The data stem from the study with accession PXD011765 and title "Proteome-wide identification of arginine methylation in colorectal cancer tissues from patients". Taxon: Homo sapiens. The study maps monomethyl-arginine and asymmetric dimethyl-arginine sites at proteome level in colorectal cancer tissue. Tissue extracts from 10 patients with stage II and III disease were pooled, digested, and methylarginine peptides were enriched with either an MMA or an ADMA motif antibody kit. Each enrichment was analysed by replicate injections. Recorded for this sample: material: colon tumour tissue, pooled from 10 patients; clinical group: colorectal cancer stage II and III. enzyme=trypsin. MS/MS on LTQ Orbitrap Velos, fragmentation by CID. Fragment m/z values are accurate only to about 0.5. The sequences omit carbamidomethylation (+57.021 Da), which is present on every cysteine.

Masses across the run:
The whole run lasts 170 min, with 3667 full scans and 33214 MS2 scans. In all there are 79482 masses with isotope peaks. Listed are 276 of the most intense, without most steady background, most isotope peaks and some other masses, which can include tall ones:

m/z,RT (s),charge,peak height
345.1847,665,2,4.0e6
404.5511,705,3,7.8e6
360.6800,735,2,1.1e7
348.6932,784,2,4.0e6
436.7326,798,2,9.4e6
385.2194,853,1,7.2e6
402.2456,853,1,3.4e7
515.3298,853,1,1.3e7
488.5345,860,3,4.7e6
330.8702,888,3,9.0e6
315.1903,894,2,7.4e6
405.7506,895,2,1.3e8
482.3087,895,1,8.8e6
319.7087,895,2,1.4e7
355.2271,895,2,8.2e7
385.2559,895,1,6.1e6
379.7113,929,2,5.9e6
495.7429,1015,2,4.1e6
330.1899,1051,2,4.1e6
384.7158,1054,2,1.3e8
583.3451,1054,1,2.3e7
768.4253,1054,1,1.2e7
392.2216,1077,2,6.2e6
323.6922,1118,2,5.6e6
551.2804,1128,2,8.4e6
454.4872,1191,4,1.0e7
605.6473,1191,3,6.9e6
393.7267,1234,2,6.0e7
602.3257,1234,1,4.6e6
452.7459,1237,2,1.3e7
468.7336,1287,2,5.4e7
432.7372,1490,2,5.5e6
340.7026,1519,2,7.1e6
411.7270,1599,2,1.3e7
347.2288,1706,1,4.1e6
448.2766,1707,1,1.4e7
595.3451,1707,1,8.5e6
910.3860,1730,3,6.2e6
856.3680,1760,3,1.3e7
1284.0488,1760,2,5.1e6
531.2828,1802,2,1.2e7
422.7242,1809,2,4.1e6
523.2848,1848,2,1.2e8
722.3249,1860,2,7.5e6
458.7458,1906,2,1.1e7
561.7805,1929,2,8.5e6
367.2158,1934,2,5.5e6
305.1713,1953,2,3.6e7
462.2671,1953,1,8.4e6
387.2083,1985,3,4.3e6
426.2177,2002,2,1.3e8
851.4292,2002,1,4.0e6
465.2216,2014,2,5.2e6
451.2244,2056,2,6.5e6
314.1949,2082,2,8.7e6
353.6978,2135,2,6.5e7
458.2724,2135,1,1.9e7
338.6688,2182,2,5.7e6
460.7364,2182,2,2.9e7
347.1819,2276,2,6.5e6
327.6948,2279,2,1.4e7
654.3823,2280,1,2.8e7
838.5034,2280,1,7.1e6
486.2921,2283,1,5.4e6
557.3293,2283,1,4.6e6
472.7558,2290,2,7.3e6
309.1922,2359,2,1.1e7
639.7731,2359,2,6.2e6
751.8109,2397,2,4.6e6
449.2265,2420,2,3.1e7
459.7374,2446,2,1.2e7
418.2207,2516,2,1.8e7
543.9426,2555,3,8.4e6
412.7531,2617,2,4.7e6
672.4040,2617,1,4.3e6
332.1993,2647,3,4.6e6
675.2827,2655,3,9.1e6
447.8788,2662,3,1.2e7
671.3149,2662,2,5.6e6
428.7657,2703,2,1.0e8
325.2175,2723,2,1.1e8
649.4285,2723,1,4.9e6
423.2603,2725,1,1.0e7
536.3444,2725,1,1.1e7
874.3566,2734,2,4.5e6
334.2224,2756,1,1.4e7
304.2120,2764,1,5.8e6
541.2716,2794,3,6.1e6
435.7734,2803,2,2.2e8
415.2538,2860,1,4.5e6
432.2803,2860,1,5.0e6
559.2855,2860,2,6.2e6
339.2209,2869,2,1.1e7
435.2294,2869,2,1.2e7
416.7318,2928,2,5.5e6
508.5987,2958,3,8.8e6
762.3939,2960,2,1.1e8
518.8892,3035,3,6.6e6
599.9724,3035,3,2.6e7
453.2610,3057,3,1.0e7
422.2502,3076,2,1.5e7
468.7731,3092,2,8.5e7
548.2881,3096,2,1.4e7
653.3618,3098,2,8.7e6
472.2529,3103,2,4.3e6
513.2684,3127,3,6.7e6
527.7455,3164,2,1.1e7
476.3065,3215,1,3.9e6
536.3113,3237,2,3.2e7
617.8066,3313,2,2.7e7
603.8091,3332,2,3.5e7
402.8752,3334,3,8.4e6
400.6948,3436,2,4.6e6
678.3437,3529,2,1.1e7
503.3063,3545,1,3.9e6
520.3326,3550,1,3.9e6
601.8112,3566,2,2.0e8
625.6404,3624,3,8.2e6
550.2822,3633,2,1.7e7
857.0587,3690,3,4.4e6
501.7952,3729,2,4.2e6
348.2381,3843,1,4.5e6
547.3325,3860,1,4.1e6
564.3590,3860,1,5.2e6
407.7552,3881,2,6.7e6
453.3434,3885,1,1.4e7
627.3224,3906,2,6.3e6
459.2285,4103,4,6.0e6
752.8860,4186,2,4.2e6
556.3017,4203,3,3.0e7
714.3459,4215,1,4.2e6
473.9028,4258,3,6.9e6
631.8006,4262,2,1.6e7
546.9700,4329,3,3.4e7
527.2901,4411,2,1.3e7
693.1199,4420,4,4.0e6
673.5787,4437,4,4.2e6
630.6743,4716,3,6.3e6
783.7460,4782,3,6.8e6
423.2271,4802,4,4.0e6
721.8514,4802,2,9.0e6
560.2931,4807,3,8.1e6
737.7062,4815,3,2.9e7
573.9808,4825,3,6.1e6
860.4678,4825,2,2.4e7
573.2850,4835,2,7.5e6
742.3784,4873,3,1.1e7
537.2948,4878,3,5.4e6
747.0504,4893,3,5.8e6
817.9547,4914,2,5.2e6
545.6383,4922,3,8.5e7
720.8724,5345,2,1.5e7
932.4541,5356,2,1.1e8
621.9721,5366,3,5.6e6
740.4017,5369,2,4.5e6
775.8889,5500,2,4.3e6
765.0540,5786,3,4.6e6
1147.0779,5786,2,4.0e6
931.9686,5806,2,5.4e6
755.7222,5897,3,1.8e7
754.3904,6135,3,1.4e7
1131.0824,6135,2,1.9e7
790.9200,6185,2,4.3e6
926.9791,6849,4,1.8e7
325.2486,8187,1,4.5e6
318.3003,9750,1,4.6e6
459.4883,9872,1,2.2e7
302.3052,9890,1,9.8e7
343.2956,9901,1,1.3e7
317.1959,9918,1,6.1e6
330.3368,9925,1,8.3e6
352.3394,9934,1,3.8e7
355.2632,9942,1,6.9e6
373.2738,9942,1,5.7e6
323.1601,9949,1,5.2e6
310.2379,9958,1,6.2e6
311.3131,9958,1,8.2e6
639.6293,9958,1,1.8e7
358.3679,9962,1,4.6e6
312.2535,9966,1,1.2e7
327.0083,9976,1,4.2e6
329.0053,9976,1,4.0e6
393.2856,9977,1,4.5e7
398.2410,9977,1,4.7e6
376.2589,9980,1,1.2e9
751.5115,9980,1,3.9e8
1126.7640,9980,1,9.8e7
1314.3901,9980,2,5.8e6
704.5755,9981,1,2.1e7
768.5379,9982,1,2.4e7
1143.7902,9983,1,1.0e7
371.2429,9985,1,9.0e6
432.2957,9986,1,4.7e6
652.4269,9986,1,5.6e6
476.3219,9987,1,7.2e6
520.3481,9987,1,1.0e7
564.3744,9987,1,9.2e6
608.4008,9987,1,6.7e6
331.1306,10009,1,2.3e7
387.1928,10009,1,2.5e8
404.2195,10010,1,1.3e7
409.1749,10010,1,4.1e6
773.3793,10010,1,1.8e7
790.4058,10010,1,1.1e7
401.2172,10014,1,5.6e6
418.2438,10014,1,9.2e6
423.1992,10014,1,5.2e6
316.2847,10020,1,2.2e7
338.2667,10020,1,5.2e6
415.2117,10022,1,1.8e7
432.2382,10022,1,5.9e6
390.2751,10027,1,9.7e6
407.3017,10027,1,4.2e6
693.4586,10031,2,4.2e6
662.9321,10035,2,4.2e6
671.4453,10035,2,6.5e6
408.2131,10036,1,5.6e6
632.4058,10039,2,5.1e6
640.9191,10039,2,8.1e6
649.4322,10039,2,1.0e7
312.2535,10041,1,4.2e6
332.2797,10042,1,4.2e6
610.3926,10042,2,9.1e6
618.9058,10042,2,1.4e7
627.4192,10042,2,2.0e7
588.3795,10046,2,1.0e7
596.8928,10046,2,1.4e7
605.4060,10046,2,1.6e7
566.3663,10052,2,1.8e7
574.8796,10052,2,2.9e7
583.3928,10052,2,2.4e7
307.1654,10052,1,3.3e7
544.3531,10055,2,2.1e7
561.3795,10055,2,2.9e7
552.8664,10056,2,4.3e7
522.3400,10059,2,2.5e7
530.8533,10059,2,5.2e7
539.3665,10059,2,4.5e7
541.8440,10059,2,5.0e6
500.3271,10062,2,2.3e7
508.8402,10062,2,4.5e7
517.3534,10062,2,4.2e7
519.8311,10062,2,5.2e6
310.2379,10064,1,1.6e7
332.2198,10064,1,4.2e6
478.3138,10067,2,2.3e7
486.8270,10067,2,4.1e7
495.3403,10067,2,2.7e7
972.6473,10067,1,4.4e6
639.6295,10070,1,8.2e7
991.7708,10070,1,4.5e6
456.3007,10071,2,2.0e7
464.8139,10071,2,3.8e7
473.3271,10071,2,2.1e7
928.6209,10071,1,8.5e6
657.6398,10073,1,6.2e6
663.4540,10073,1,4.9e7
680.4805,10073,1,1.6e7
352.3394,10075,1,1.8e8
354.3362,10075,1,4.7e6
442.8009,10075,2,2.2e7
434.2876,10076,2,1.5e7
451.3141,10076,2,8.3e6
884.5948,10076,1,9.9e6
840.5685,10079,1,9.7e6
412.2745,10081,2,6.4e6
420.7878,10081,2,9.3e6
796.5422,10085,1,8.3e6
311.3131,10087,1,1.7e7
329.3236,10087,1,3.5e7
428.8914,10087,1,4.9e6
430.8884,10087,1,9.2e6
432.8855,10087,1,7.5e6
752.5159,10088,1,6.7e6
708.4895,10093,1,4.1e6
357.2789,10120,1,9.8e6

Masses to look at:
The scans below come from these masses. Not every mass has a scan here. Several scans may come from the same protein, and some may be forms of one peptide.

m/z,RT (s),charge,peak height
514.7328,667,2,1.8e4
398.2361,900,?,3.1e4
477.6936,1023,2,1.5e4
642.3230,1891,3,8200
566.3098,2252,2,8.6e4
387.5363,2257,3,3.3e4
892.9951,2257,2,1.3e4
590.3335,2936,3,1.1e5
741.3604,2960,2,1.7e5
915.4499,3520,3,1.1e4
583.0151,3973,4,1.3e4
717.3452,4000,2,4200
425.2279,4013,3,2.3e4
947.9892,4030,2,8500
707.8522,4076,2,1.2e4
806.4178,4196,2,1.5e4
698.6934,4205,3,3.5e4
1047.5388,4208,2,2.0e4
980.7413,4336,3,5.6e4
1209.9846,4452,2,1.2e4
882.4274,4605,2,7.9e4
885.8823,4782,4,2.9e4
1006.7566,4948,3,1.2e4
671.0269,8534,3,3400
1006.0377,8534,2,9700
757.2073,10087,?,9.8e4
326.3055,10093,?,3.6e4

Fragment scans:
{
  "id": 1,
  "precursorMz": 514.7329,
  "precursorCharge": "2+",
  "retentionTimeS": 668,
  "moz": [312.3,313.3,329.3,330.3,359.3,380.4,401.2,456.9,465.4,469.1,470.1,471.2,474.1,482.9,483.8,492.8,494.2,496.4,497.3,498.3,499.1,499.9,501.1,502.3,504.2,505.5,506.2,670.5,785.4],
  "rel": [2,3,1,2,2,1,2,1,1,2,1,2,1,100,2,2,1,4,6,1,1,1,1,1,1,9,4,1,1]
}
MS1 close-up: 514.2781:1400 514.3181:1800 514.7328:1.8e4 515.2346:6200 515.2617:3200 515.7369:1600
Interpreted peaks: -
ID: SRDYM[Oxidation]NAR (0.90)
Source protein: Cleavage stimulation factor subunit 3 (CSTF3, Q12996)

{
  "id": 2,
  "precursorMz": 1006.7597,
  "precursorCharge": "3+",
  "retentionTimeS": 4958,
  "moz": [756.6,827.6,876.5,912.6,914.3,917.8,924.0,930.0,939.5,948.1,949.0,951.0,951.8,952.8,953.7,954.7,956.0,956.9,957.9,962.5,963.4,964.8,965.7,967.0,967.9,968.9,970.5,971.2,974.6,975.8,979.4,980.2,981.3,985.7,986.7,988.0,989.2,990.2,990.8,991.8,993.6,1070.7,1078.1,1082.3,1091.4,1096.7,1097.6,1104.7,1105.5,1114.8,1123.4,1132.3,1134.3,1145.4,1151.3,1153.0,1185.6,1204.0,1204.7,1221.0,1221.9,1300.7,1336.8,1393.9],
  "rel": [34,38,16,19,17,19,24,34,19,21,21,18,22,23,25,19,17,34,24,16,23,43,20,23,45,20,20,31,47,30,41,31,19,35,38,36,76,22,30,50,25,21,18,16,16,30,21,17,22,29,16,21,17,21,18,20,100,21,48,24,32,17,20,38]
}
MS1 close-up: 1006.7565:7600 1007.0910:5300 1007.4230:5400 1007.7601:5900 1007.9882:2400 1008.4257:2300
Interpreted peaks:
756.6: y7
827.6: y8
876.5: b7
917.8: b15 2+
991.8: b8
1070.7: y10
1096.7: b18 2+
1132.3: b19 2+
1185.6: y11
1300.7: y12
1393.9: b24 2+
ID: EDNLKEFDQLDQENDDGWAGAHEEVD (0.65); else something unlisted (0.35)
Source protein: Protein PRRC2A (PRRC2A, P48634), if the peptide is right

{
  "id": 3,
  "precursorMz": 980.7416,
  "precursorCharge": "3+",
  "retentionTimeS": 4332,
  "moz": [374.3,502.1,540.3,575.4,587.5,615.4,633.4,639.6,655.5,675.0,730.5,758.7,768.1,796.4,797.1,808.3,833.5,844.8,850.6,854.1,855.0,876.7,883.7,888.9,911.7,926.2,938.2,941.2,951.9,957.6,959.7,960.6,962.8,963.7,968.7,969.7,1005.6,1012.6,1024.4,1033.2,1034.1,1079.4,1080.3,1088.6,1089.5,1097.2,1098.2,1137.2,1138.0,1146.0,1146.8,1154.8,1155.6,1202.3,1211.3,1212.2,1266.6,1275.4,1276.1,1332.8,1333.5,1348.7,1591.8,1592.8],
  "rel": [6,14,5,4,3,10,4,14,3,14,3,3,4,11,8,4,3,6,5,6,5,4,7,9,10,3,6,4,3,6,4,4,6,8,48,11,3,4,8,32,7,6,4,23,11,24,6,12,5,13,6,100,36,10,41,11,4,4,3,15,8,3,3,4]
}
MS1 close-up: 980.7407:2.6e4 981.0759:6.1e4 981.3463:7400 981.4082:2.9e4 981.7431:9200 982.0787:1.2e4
Interpreted peaks:
502.1: b4-H2O
540.3: y4
575.4: y9 2+
615.4: b5-H2O
633.4: b5
639.6: y11 2+
655.5: y5
675.0: y12 2+
768.1: y13 2+
796.4: y14 2+
854.1: y15 2+
888.9: y23 3+
911.7: y16 2+
968.7: y17 2+
1005.6: b8
1012.6: y8
1024.4: y18-NH3 2+ or y18-H2O 2+
1033.2: y18 2+
1097.2: y19 2+
1146.0: y20-NH3 2+ or y20-H2O 2+
1154.8: y20 2+
1211.3: y21 2+
1275.4: y22 2+
1332.8: y23 2+
1348.7: y12
1591.8: y14
1592.8: b13
ID: EFDQLDQENDDGWAGAHEEVDYTEK (0.99)
Source protein: Protein PRRC2A (PRRC2A, P48634)

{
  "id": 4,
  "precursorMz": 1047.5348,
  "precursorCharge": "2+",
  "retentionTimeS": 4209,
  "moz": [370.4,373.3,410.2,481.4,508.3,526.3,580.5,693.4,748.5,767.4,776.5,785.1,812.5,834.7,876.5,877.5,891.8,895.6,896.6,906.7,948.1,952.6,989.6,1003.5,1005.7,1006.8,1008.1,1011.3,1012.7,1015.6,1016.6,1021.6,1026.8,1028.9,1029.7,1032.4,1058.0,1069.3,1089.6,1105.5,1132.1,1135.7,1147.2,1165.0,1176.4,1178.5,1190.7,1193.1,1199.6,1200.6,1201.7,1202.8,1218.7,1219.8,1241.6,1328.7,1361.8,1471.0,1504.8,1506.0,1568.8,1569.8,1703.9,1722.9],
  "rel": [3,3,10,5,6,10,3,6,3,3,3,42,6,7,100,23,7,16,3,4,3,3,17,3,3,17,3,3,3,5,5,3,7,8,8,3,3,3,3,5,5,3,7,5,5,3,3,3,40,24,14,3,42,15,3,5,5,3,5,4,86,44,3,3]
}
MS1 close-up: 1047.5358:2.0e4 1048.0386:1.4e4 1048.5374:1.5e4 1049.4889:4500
Interpreted peaks:
370.4: b4
373.3: y3
410.2: b5-NH3
508.3: b6-H2O
526.3: b6
767.4: b9
785.1: y15 2+
834.7: y16 2+
876.5: y8
895.6: b10
896.6: b10 iso1
948.1: y19 2+
989.6: y9
1105.5: b12
1190.7: a13
1199.6: y11
1200.6: y11 iso1
1218.7: b13
1219.8: b13 iso1
1568.8: y15
1569.8: y15 iso1
1703.9: b18-H2O
ID: QALGGVPGSQPLLPSGM[Oxidation]DPTR (0.99)
Source protein: Single-stranded DNA-binding protein 2 (SSBP2, P81877)

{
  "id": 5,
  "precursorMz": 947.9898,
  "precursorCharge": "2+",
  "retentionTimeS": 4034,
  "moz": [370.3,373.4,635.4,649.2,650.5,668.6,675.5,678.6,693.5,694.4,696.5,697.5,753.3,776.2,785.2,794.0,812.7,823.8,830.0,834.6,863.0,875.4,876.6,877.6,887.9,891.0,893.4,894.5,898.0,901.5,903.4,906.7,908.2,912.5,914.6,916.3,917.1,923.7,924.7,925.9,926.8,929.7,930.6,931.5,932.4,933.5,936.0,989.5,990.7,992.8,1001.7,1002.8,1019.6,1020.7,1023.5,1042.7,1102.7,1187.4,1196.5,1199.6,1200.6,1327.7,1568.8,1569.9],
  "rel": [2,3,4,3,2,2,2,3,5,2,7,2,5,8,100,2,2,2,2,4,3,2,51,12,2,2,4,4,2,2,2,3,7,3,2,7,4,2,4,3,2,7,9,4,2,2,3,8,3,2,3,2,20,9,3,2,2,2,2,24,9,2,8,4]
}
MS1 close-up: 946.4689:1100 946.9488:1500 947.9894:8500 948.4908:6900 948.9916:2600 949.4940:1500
Compared with scan 4, the neutral mass is about 199.09 Da lighter. The peaks in common include that scan's y3, y8, y9, y11, y15, y15 2+ and y16 2+. Shifted by that mass: scan 4's b10 to 696.5 (b8 here), b12 to 906.7 (b10 here), b13 to 1019.6 (b11 here).
Interpreted peaks:
373.4: y3
635.4: y5
668.6: a8
678.6: b8-H2O
696.5: b8
697.5: b8 iso1
785.2: y15 2+
834.6: y16 2+
863.0: y17 2+
876.6: y8
877.6: y8 iso1
906.7: b10
989.5: y9
1001.7: b11-H2O
1002.8: b11-H2O iso1
1019.6: b11
1020.7: b11 iso1
1199.6: y11
1200.6: y11 iso1
1327.7: y12
1568.8: y15
1569.9: y15 iso1
ID: LGGVPGSQPLLPSGM[Oxidation]DPTR (0.99)
Source protein: Single-stranded DNA-binding protein 2 (SSBP2, P81877)

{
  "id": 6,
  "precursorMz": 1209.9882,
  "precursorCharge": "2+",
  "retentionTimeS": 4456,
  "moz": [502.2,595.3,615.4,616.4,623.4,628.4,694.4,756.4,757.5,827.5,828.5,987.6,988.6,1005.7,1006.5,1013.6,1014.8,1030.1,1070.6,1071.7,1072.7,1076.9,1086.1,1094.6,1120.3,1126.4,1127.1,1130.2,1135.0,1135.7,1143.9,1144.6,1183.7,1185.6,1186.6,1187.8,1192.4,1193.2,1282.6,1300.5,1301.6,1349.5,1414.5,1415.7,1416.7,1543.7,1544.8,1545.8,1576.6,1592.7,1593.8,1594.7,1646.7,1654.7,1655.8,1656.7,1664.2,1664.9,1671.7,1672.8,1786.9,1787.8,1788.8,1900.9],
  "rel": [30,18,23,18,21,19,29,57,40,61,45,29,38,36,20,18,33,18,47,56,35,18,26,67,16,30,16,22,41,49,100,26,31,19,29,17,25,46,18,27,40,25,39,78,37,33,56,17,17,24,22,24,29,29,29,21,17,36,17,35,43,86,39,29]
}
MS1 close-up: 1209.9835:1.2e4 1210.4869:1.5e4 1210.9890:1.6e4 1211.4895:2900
Relative to scan 3, this peptide measures about 521.24 Da lighter. Recurring here: that scan's b13. Moved by the same mass, divided by the ion's charge: scan 3's y12 to 827.5 (y8 here), y14 to 1070.6 (y10 here), y22 2+ to 1014.8 (y18 2+ here).
Interpreted peaks:
502.2: b4-H2O
615.4: b5-H2O
628.4: y5
756.4: y7
827.5: y8
987.6: b8-H2O
988.6: b8-NH3
1005.7: b8 or y18-H2O 2+
1013.6: y9
1014.8: y18 2+
1070.6: y10
1185.6: y11
1282.6: y12-H2O
1300.5: y12
1349.5: b11
1414.5: y13
1543.7: y14
1592.7: b13
1593.8: b13 iso1
1646.7: b14-NH3
1654.7: y15-NH3
1655.8: y15-NH3 iso1
1671.7: y15
1786.9: y16
1900.9: a17
ID: EFDQLDQENDDGWAGAHEEVD (0.99)
Source protein: Protein PRRC2A (PRRC2A, P48634)

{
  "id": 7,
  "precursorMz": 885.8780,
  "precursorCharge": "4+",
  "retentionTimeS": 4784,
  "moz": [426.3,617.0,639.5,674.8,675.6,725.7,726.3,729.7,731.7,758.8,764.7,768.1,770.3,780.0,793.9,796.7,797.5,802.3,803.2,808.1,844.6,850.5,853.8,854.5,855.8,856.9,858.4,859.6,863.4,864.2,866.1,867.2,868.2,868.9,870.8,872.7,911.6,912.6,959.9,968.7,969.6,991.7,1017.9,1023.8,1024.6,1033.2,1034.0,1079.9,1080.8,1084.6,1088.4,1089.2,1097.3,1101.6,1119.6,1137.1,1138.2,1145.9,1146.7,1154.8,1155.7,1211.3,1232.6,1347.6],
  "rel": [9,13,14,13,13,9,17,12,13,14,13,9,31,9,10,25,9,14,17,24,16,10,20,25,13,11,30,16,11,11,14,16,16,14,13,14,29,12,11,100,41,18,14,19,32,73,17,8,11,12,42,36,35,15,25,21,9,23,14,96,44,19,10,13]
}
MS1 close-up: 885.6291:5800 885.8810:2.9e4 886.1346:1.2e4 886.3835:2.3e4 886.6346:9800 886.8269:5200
Compared with scan 3, the neutral mass is about 600.28 Da heavier. The peaks in common include scan 3's y11 2+, y15 2+, y16 2+, y17 2+, y18 2+ and y20 2+.
Interpreted peaks:
617.0: b10 2+
639.5: y11 2+
674.8: y12 2+ or b11 2+
770.3: y20 3+
853.8: y15 2+
858.4: b7-H2O
911.6: y16 2+
968.7: y17 2+
1024.6: y18-H2O 2+
1033.2: y18 2+
1097.3: y19 2+ or b18 2+
1119.6: b9
1154.8: y20 2+
1232.6: b10
1347.6: b11
ID: EDNLKEFDQLDQEN[Deamidated]DDGWAGAHEEVDYTEK (0.60); else EDNLKEFDQLDQ[Deamidated]ENDDGWAGAHEEVDYTEK (0.20); else EDNLKEFDQLDQENDDGWAGAHEEVDYTEK picked at isotope +1 (0.05); else something unlisted (0.15)
Source protein: Protein PRRC2A (PRRC2A, P48634)

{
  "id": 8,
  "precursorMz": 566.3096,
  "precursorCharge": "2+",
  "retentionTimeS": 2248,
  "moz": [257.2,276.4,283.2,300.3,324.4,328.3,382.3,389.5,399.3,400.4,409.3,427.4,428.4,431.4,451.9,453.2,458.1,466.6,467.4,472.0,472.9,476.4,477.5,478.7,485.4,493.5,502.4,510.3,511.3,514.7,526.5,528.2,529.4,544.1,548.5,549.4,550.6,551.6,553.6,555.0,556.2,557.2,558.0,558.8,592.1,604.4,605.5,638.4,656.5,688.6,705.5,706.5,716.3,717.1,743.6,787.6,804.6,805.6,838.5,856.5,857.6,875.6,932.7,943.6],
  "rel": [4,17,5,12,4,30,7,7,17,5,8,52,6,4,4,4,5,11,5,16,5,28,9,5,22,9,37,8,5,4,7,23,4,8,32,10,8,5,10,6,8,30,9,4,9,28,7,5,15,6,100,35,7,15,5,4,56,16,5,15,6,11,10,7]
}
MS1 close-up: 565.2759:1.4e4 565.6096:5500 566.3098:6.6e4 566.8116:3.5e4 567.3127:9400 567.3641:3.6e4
Interpreted peaks:
257.2: b4
276.4: y2
300.3: a5
328.3: b5
389.5: y3
399.3: a6
409.3: b6-H2O
427.4: b6
428.4: b6 iso1
476.4: y4
477.5: y4 iso1
502.4: y10 2+
557.2: precursor-H2O 2+
604.4: y5
605.5: y5 iso1
638.4: b8-H2O
656.5: b8
688.6: y6-NH3
705.5: y6
706.5: y6 iso1
743.6: b9
787.6: y7-NH3
804.6: y7
805.6: y7 iso1
838.5: b10-H2O
856.5: b10
875.6: y8
932.7: y9
943.6: b11
ID: GAAGAVTQSLSR[Methyl] (0.99)
Source protein: Transcription initiation factor TFIID subunit 4 (TAF4, O00268)

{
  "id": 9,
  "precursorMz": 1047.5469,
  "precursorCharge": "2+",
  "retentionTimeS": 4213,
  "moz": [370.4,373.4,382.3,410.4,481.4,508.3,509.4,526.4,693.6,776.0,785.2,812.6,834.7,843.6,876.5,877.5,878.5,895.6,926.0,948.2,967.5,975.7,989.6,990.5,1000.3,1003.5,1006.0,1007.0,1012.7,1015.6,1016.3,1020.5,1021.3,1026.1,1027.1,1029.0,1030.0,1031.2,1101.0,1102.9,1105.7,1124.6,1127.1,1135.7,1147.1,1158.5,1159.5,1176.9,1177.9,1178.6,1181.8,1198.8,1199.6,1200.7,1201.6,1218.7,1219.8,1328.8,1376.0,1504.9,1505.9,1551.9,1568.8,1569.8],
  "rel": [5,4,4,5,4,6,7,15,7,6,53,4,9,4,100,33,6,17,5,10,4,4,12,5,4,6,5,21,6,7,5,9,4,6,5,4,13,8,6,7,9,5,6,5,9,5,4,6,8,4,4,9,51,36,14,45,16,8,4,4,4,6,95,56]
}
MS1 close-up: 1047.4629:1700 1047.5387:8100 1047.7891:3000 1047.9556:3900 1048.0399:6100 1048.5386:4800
Same precursor as scan 4 and at about the same time. The peaks in common include scan 4's y3, y8, y9, y11, y15, y15 2+, y16 2+ and y19 2+.
Interpreted peaks:
370.4: b4
373.4: y3
410.4: b5-NH3
508.3: b6-H2O
509.4: b6-NH3
526.4: b6
785.2: y15 2+
834.7: y16 2+
876.5: y8
877.5: y8 iso1
895.6: b10
948.2: y19 2+
975.7: b11-NH3
989.6: y9
990.5: y9 iso1
1105.7: b12
1181.8: y11-H2O
1199.6: y11
1200.7: y11 iso1
1218.7: b13
1219.8: b13 iso1
1551.9: y15-NH3
1568.8: y15
1569.8: y15 iso1
ID: QALGGVPGSQPLLPSGM[Oxidation]DPTR (0.90)
Source protein: Single-stranded DNA-binding protein 2 (SSBP2, P81877)

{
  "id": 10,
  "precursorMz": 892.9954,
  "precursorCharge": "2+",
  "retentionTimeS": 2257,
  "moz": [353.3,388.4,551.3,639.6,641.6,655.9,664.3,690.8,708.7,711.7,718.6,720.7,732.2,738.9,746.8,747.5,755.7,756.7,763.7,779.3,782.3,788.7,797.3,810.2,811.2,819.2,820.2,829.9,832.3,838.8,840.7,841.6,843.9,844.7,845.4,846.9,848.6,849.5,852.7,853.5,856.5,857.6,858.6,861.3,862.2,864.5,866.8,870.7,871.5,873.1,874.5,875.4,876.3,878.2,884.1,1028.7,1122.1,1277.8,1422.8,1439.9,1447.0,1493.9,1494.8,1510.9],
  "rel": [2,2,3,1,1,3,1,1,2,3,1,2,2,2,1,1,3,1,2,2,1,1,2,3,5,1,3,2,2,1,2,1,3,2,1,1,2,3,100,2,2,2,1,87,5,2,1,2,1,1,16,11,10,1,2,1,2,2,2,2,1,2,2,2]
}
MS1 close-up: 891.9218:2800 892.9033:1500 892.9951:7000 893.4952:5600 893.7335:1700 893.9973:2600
Interpreted peaks:
353.3: b3-NH3
849.5: b7-H2O
1510.9: b12
ID: QLQLQQQR[Dimethyl]M[Oxidation]QLAQK (0.35); else something unlisted (0.65)
Source protein: Histone-lysine N-methyltransferase 2D (KMT2D, O14686), if the peptide is right

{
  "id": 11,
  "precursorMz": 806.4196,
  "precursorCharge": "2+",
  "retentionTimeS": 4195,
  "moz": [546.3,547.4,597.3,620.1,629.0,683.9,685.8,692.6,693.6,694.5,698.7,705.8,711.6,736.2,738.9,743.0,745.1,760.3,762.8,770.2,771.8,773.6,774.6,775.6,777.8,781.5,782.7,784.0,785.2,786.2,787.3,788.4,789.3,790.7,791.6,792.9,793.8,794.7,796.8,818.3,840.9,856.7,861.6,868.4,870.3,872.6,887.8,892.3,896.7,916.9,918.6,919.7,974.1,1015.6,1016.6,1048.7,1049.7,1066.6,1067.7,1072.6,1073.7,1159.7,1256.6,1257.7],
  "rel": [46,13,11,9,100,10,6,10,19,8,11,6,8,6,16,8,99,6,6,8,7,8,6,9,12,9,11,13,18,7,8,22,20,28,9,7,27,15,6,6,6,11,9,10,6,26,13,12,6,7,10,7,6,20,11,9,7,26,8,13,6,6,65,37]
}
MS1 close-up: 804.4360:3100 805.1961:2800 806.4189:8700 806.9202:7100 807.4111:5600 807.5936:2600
Interpreted peaks:
546.3: y4
547.4: y4 iso1
597.3: b7
629.0: y11 2+
693.6: y5
773.6: b9-H2O
918.6: y7
1015.6: y8
1016.6: y8 iso1
1048.7: b11-H2O
1066.6: b11
1067.7: b11 iso1
1072.6: y9
1073.7: y9 iso1
1159.7: y10
1256.6: y11
1257.7: y11 iso1
ID: GGLQPSGPPQFPPYR[Methyl] (0.99)
Source protein: Protein PRRC2A (PRRC2A, P48634)

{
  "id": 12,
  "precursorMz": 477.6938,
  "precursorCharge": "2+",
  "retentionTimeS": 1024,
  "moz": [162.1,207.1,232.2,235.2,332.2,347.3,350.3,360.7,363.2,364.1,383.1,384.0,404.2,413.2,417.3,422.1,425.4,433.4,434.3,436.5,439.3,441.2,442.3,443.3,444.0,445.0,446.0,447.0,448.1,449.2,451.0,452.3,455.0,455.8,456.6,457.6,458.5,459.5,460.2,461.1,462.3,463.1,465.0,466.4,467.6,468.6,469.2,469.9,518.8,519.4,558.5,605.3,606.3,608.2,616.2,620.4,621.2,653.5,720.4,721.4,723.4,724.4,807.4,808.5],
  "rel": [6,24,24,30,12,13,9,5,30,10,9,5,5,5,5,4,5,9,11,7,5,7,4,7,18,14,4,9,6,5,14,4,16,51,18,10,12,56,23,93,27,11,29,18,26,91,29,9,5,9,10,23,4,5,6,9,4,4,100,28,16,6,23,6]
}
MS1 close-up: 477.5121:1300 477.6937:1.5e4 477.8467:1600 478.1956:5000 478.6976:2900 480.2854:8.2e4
Interpreted peaks:
207.1: a2
232.2: y2
235.2: b2
332.2: b3-H2O
347.3: y3
350.3: b3
360.7: y6 2+
468.6: precursor-H2O 2+
605.3: y5
606.3: y5 iso1
608.2: b5
720.4: y6
721.4: y6 iso1
723.4: b6
724.4: b6 iso1
807.4: y7
808.5: y7 iso1
ID: FSDEEDGR (0.95)
Source protein: Protein PRRC2A (PRRC2A, P48634)

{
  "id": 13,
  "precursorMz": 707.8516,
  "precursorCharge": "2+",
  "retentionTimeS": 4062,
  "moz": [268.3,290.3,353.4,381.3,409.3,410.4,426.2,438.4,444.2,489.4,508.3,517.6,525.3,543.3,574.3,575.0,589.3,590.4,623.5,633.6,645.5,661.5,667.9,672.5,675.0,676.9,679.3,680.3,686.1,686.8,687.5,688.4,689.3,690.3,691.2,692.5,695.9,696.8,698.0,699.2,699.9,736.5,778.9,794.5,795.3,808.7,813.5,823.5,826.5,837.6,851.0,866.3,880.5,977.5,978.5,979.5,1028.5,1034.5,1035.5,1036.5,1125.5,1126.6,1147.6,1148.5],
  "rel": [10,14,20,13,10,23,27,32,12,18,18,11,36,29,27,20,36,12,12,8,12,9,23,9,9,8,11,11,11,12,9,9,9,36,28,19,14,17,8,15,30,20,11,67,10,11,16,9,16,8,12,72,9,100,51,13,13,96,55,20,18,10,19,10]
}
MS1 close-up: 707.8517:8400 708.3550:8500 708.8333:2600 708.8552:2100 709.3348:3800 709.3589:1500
Interpreted peaks:
268.3: b3
290.3: y2
353.4: a4
381.3: b4
410.4: a5
438.4: b5
489.4: y9 2+
574.3: y11 2+ or b7-H2O
589.3: y5
590.4: y5 iso1
661.5: b8-H2O
679.3: b8 or y13 2+
699.2: precursor-H2O 2+
736.5: y6
823.5: y7
826.5: b9
880.5: y8
977.5: y9
978.5: y9 iso1
1034.5: y10
1035.5: y10 iso1
1125.5: b12
1126.6: b12 iso1
1147.6: y11
1148.5: y11 iso1
ID: GPILGPGSFPSDDR (0.99)
Source protein: Histone-lysine N-methyltransferase 2D (KMT2D, O14686)

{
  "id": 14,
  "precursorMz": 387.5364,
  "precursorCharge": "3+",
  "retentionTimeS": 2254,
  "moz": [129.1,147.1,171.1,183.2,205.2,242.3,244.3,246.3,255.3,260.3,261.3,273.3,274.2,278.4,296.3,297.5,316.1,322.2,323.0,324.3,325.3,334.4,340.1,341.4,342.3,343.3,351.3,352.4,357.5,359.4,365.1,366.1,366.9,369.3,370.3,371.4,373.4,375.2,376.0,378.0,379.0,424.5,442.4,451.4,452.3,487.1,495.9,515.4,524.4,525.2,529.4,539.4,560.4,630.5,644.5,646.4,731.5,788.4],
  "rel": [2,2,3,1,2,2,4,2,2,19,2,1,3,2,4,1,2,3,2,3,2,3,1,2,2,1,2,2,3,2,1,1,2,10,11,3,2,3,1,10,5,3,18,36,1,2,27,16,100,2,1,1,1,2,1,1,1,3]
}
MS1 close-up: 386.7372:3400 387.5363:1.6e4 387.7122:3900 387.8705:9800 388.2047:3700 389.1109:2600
Interpreted peaks:
260.3: y2
274.2: b4 2+
373.4: y3
442.4: b7-H2O 2+
451.4: b7 2+
788.4: b6
ID: EECQQLIIK (0.60); else VASDLDRQEK (0.10); else something unlisted (0.30)
The fragments do not clearly separate these candidates.
Source protein: EF-hand calcium-binding domain-containing protein 6 (EFCAB6, Q5THR3), if the peptide is right

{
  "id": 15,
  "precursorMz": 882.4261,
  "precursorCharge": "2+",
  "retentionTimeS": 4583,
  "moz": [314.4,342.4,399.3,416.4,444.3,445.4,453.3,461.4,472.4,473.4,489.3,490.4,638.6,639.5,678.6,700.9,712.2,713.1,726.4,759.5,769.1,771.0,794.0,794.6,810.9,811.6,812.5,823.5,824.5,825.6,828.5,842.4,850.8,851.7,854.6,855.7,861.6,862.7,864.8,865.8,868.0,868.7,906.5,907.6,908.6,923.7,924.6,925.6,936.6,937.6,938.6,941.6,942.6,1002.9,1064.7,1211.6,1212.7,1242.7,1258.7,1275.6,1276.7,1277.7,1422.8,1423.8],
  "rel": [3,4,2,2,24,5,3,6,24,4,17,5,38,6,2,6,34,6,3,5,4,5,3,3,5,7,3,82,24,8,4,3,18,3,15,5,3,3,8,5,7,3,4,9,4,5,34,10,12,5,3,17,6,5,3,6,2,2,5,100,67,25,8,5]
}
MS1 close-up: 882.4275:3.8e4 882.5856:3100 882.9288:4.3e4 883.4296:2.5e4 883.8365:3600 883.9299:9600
Interpreted peaks:
314.4: a4
342.4: b4
461.4: a5
472.4: b5-NH3
473.4: b5-NH3 iso1
489.3: b5
490.4: b5 iso1
638.6: y11 2+
712.2: y12 2+
726.4: y6
823.5: y7
824.5: y7 iso1
828.5: b8
924.6: b9-NH3
925.6: b9-NH3 iso1
936.6: y8
937.6: y8 iso1
941.6: b9
942.6: b9 iso1
1064.7: y9
1242.7: b12
1258.7: y11-NH3
1275.6: y11
1276.7: y11 iso1
1422.8: y12
1423.8: y12 iso1
ID: GGNLFPNQLPGM[Oxidation]DM[Oxidation]IK (0.98)
Source protein: Nuclear receptor coactivator 2 (NCOA2, Q15596)

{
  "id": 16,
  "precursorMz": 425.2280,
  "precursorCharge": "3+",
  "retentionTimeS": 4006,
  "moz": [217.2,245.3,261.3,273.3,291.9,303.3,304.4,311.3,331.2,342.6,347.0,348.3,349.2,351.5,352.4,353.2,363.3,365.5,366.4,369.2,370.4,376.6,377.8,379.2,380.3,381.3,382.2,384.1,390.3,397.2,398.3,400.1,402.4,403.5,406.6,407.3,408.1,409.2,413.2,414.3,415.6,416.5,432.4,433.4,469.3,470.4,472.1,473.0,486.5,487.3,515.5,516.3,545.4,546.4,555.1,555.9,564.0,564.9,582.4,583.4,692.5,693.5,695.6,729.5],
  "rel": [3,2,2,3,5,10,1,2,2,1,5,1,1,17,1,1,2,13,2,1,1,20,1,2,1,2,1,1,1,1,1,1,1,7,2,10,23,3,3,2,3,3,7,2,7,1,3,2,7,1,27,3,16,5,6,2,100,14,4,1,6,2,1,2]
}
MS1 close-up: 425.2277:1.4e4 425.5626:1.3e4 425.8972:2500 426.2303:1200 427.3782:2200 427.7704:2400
Interpreted peaks:
245.3: b2
273.3: y4 2+
291.9: b5 2+
303.3: y2
347.0: y5 2+
365.5: b6 2+
376.6: y9 3+
403.5: y6 2+
432.4: y3
433.4: y3 iso1
469.3: b4
470.4: b4 iso1
472.1: y7 2+
486.5: b8 2+
515.5: y8 2+
545.4: y4
546.4: y4 iso1
564.0: y9 2+
582.4: b5
583.4: b5 iso1
692.5: y5
693.5: y5 iso1
729.5: b6
ID: FPSHLFLEQR (0.99)
Source protein: RNA-binding protein 33 (RBM33, Q96EV2)

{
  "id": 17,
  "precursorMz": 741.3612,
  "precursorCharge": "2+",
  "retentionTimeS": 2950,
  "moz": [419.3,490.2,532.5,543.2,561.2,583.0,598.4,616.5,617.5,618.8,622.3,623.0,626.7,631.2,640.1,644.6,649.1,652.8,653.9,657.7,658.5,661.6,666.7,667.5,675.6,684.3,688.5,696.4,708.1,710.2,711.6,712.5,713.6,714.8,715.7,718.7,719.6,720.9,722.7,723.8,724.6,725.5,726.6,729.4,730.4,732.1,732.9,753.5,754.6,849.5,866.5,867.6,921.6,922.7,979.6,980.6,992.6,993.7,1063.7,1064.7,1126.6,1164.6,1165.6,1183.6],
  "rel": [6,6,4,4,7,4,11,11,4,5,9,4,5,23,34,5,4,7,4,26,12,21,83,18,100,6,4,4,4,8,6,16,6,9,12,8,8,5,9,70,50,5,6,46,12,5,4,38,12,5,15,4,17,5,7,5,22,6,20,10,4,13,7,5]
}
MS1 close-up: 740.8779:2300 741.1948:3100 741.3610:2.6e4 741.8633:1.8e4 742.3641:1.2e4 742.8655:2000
Interpreted peaks:
419.3: y4
561.2: y6
598.4: b7-H2O
616.5: b7
617.5: b7 iso1
640.1: b14 2+
675.6: b15 2+
729.4: y8
730.4: y8 iso1
753.5: b8
754.6: b8 iso1
849.5: y9-NH3
866.5: y9
867.6: y9 iso1
921.6: b10
922.7: b10 iso1
979.6: y10
980.6: y10 iso1
992.6: b11
993.7: b11 iso1
1063.7: b12
1064.7: b12 iso1
1126.6: y11
1164.6: b13
1183.6: y12
ID: GPGSGFLHPAAATNAN (0.99)
Source protein: CCR4-NOT transcription complex subunit 4 (CNOT4, O95628)

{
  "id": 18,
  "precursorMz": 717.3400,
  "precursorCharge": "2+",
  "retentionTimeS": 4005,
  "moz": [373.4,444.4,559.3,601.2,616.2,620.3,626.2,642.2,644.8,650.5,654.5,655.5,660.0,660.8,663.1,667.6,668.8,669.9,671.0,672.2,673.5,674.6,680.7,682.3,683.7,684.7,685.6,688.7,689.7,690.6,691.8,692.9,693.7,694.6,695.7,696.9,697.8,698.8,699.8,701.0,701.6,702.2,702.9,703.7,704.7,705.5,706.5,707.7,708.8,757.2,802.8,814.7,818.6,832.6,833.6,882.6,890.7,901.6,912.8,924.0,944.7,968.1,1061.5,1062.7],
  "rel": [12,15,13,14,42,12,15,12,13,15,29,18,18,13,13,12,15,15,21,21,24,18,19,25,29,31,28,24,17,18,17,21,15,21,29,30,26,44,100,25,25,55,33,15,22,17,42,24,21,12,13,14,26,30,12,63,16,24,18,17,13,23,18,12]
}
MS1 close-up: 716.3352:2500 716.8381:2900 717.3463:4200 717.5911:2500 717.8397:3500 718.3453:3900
Interpreted peaks:
444.4: y4
559.3: y5
616.2: y6
620.3: b5
660.0: y12 2+
818.6: b7
1061.5: b10
1062.7: b10 iso1
ID: DVEFEVVGDAPEK (0.30); else something unlisted (0.70)
Source protein: SUMO-activating enzyme subunit 2 (UBA2, Q9UBT2), if the peptide is right

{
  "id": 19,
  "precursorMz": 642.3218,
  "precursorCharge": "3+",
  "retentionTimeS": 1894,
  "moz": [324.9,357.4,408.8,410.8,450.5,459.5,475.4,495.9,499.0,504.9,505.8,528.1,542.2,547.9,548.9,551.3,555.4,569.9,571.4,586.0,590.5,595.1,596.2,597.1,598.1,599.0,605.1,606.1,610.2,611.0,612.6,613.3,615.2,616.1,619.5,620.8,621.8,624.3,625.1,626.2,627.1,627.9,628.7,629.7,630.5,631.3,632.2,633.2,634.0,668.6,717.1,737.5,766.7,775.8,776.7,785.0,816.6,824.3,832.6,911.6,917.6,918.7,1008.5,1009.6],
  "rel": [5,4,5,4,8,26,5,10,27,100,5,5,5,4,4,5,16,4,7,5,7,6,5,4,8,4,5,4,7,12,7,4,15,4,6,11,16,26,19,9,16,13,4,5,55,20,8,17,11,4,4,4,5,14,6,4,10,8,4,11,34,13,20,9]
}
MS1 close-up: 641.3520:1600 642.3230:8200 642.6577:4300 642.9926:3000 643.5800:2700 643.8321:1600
Interpreted peaks:
357.4: b3
450.5: b9-H2O 2+
459.5: b9 2+
475.4: y4
495.9: y9-H2O 2+
499.0: b10-H2O 2+
504.9: y9 2+
555.4: y10 2+
590.5: y5
595.1: b12 2+
630.5: b6-H2O or y12-H2O 2+
668.6: b13 2+
737.5: y6
775.8: b15 2+
785.0: y15 2+
816.6: b8
824.3: y7 or b16-NH3 2+
832.6: b16 2+
911.6: y8
917.6: b9
918.7: b9 iso1
1008.5: y9
1009.6: y9 iso1
ID: LSRPPPPATPSSM[Oxidation]DVNSR (0.99)
Source protein: Histone-lysine N-methyltransferase 2D (KMT2D, O14686)

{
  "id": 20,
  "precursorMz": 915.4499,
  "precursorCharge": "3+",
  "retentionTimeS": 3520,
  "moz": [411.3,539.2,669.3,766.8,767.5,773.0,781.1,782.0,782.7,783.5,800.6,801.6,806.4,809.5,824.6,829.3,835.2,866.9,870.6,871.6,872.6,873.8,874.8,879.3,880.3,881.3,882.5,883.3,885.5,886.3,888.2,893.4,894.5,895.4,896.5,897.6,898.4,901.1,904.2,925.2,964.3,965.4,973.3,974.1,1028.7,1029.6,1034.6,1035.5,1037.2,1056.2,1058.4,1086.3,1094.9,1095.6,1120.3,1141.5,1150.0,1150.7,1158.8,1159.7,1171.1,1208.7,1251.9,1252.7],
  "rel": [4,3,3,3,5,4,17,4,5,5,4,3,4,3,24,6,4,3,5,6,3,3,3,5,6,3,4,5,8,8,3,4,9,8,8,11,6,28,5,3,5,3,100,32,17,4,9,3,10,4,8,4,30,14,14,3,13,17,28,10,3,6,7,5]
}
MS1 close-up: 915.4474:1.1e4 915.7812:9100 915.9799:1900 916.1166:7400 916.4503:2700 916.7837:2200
Interpreted peaks:
411.3: b4-H2O
781.1: y15 2+
824.6: y16 2+
897.6: b8
973.3: y19 2+
1034.6: y10
1035.5: y10 iso1
1037.2: y20 2+
1094.9: y21 2+
1150.0: y22-H2O 2+ or y22-NH3 2+
1158.8: y22 2+
ID: ELSVQDQPSLSPTSLQN[Deamidated]SSSHTTTAK (0.65); else ELSVQDQPSLSPTSLQ[Deamidated]NSSSHTTTAK (0.10); else something unlisted (0.25)
These differ only in where the modification sits.
Source protein: CCR4-NOT transcription complex subunit 4 (CNOT4, O95628), if the peptide is right

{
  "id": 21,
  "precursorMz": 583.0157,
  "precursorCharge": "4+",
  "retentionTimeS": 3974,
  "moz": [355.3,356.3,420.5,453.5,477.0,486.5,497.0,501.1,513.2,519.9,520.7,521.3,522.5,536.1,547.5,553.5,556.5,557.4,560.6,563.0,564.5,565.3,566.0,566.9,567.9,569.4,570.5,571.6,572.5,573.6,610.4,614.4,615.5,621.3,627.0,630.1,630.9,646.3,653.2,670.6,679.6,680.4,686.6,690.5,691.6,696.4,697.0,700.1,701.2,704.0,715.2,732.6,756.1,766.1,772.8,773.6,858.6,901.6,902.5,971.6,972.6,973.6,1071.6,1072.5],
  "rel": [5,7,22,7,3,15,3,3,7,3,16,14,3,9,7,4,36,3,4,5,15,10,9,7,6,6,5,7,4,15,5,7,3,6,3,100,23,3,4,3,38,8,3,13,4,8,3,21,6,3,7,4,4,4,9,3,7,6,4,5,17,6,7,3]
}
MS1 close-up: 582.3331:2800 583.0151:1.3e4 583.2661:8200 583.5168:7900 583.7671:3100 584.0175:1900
Interpreted peaks:
420.5: y11 3+
501.1: b4
520.7: y9 2+
536.1: b10 2+
556.5: y10 2+
614.4: b5
615.5: b5 iso1
630.1: y11 2+
679.6: y12 2+
696.4: y19 3+
772.8: y14 2+
858.6: y16 2+
972.6: b9
973.6: b9 iso1
1071.6: b10
1072.5: b10 iso1
ID: IEEELGDN[Deamidated]AVFAGENFHHGDK (0.80); else IEEELGDNAVFAGEN[Deamidated]FHHGDK (0.10)
These differ only in where the modification sits.
Source protein: Enolase 1 (ENO1, P00924, Saccharomyces cerevisiae), a common contaminant

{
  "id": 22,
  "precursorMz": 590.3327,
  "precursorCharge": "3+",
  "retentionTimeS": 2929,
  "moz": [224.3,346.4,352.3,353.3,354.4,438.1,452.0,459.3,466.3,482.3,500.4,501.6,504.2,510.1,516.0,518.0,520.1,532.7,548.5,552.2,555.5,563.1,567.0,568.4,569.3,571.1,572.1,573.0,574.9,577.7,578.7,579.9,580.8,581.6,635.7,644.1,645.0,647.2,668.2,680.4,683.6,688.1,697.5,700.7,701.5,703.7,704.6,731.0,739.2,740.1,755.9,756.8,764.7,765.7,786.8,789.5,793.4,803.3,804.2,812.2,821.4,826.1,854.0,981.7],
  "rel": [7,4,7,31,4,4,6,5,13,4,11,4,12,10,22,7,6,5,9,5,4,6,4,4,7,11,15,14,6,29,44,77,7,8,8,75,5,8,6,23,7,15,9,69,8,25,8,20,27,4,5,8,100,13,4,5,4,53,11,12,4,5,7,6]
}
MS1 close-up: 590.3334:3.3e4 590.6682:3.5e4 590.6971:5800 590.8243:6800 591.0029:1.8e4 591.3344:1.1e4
Interpreted peaks:
452.0: y7 2+
459.3: y4
466.3: b4-NH3
510.1: y12 3+
516.0: y8 2+
569.3: y5-H2O
579.9: y9 2+
644.1: y10 2+
647.2: b10-H2O 2+ or b10-NH3 2+
700.7: y11 2+
739.2: b6 or b12-H2O 2+
764.7: y12 2+
812.2: b13 2+
ID: QLQLQQQR[Dimethyl]MQLAQK (0.85); else something unlisted (0.15)
Source protein: Histone-lysine N-methyltransferase 2D (KMT2D, O14686)

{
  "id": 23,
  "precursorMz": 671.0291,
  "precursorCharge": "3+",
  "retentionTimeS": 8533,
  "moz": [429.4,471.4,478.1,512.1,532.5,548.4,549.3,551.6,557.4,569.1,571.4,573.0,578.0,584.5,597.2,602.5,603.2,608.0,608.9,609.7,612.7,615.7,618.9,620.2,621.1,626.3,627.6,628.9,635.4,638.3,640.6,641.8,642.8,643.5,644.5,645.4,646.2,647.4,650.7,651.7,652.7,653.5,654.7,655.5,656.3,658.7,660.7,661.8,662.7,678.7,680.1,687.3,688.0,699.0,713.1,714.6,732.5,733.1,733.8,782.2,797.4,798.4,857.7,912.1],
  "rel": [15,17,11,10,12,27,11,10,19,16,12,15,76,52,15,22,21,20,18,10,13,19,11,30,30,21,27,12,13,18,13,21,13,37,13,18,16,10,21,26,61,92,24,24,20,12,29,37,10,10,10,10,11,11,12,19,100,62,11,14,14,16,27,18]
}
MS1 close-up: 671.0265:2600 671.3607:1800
Interpreted peaks:
471.4: y5
478.1: b9 2+
548.4: b5
549.3: b5 iso1
551.6: b10 2+
578.0: y11 2+
584.5: y6
608.0: b11 2+
627.6: y12 2+
643.5: b6-H2O
644.5: b6-H2O iso1
714.6: b13 2+
732.5: y14 2+
782.2: y15 2+
857.7: b8
912.1: y17 2+
ID: TSPYVLPVPFLNVLNGGSH (0.99)
Source protein: Enolase 1 (ENO1, P00924, Saccharomyces cerevisiae), a common contaminant

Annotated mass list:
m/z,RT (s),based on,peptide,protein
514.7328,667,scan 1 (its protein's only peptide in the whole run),SRDYM[Oxidation]NAR,CSTF3 (rests on one peptide)
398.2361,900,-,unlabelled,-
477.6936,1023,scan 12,FSDEEDGR,PRRC2A
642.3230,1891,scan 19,LSRPPPPATPSSM[Oxidation]DVNSR,KMT2D
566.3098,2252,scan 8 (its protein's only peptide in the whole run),GAAGAVTQSLSR[Methyl],TAF4 (rests on one peptide)
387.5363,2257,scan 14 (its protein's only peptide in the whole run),EECQQLIIK (uncertain),"EFCAB6, if the peptide is right (rests on one peptide)"
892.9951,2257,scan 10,QLQLQQQR[Dimethyl]M[Oxidation]QLAQK (only a guess),"KMT2D, if the peptide is right"
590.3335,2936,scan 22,QLQLQQQR[Dimethyl]MQLAQK,KMT2D
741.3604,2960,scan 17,GPGSGFLHPAAATNAN,CNOT4
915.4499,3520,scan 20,ELSVQDQPSLSPTSLQN[Deamidated]SSSHTTTAK (uncertain),"CNOT4, if the peptide is right"
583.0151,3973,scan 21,IEEELGDN[Deamidated]AVFAGENFHHGDK (site uncertain),"ENO1 of Saccharomyces cerevisiae, a contaminant"
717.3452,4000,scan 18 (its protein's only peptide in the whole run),DVEFEVVGDAPEK (only a guess),"UBA2, if the peptide is right (rests on one peptide)"
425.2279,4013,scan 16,FPSHLFLEQR,RBM33
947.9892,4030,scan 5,LGGVPGSQPLLPSGM[Oxidation]DPTR,SSBP2
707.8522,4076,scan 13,GPILGPGSFPSDDR,KMT2D
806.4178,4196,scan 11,GGLQPSGPPQFPPYR[Methyl],PRRC2A
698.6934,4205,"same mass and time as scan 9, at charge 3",QALGGVPGSQPLLPSGM[Oxidation]DPTR,SSBP2
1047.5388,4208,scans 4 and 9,QALGGVPGSQPLLPSGM[Oxidation]DPTR,SSBP2
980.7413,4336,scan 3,EFDQLDQENDDGWAGAHEEVDYTEK,PRRC2A
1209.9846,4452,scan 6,EFDQLDQENDDGWAGAHEEVD,PRRC2A
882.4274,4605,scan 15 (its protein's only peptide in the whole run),GGNLFPNQLPGM[Oxidation]DM[Oxidation]IK,NCOA2 (rests on one peptide)
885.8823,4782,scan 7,EDNLKEFDQLDQEN[Deamidated]DDGWAGAHEEVDYTEK (modification uncertain),PRRC2A
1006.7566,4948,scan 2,EDNLKEFDQLDQENDDGWAGAHEEVD (uncertain),"PRRC2A, if the peptide is right"
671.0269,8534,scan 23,TSPYVLPVPFLNVLNGGSH,"ENO1 of Saccharomyces cerevisiae, a contaminant"
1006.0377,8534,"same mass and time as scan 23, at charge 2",TSPYVLPVPFLNVLNGGSH,"ENO1 of Saccharomyces cerevisiae, a contaminant"
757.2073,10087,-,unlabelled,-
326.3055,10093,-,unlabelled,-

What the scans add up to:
- Scans 3, 6, 7, 11 and 12: 5 peptides of Protein PRRC2A (PRRC2A, P48634). These scans cover residues 233-247, 309-338 and 341-348 of its 2157 residues. Scan 2 may belong here too.
- Scans 4, 5 and 9: 2 peptides of Single-stranded DNA-binding protein 2 (SSBP2, P81877). These scans cover residues 144-164 of its 361 residues.
- Scans 13, 19 and 22: 3 peptides of Histone-lysine N-methyltransferase 2D (KMT2D, O14686). These scans cover residues 2758-2789 and 3720-3733 of its 5537 residues. Scan 10 may belong here too.
- Scans 21 and 23: 2 peptides of Enolase 1 (ENO1, P00924, Saccharomyces cerevisiae), a common contaminant. These scans cover residues 142-160 and 416-436 of its 437 residues.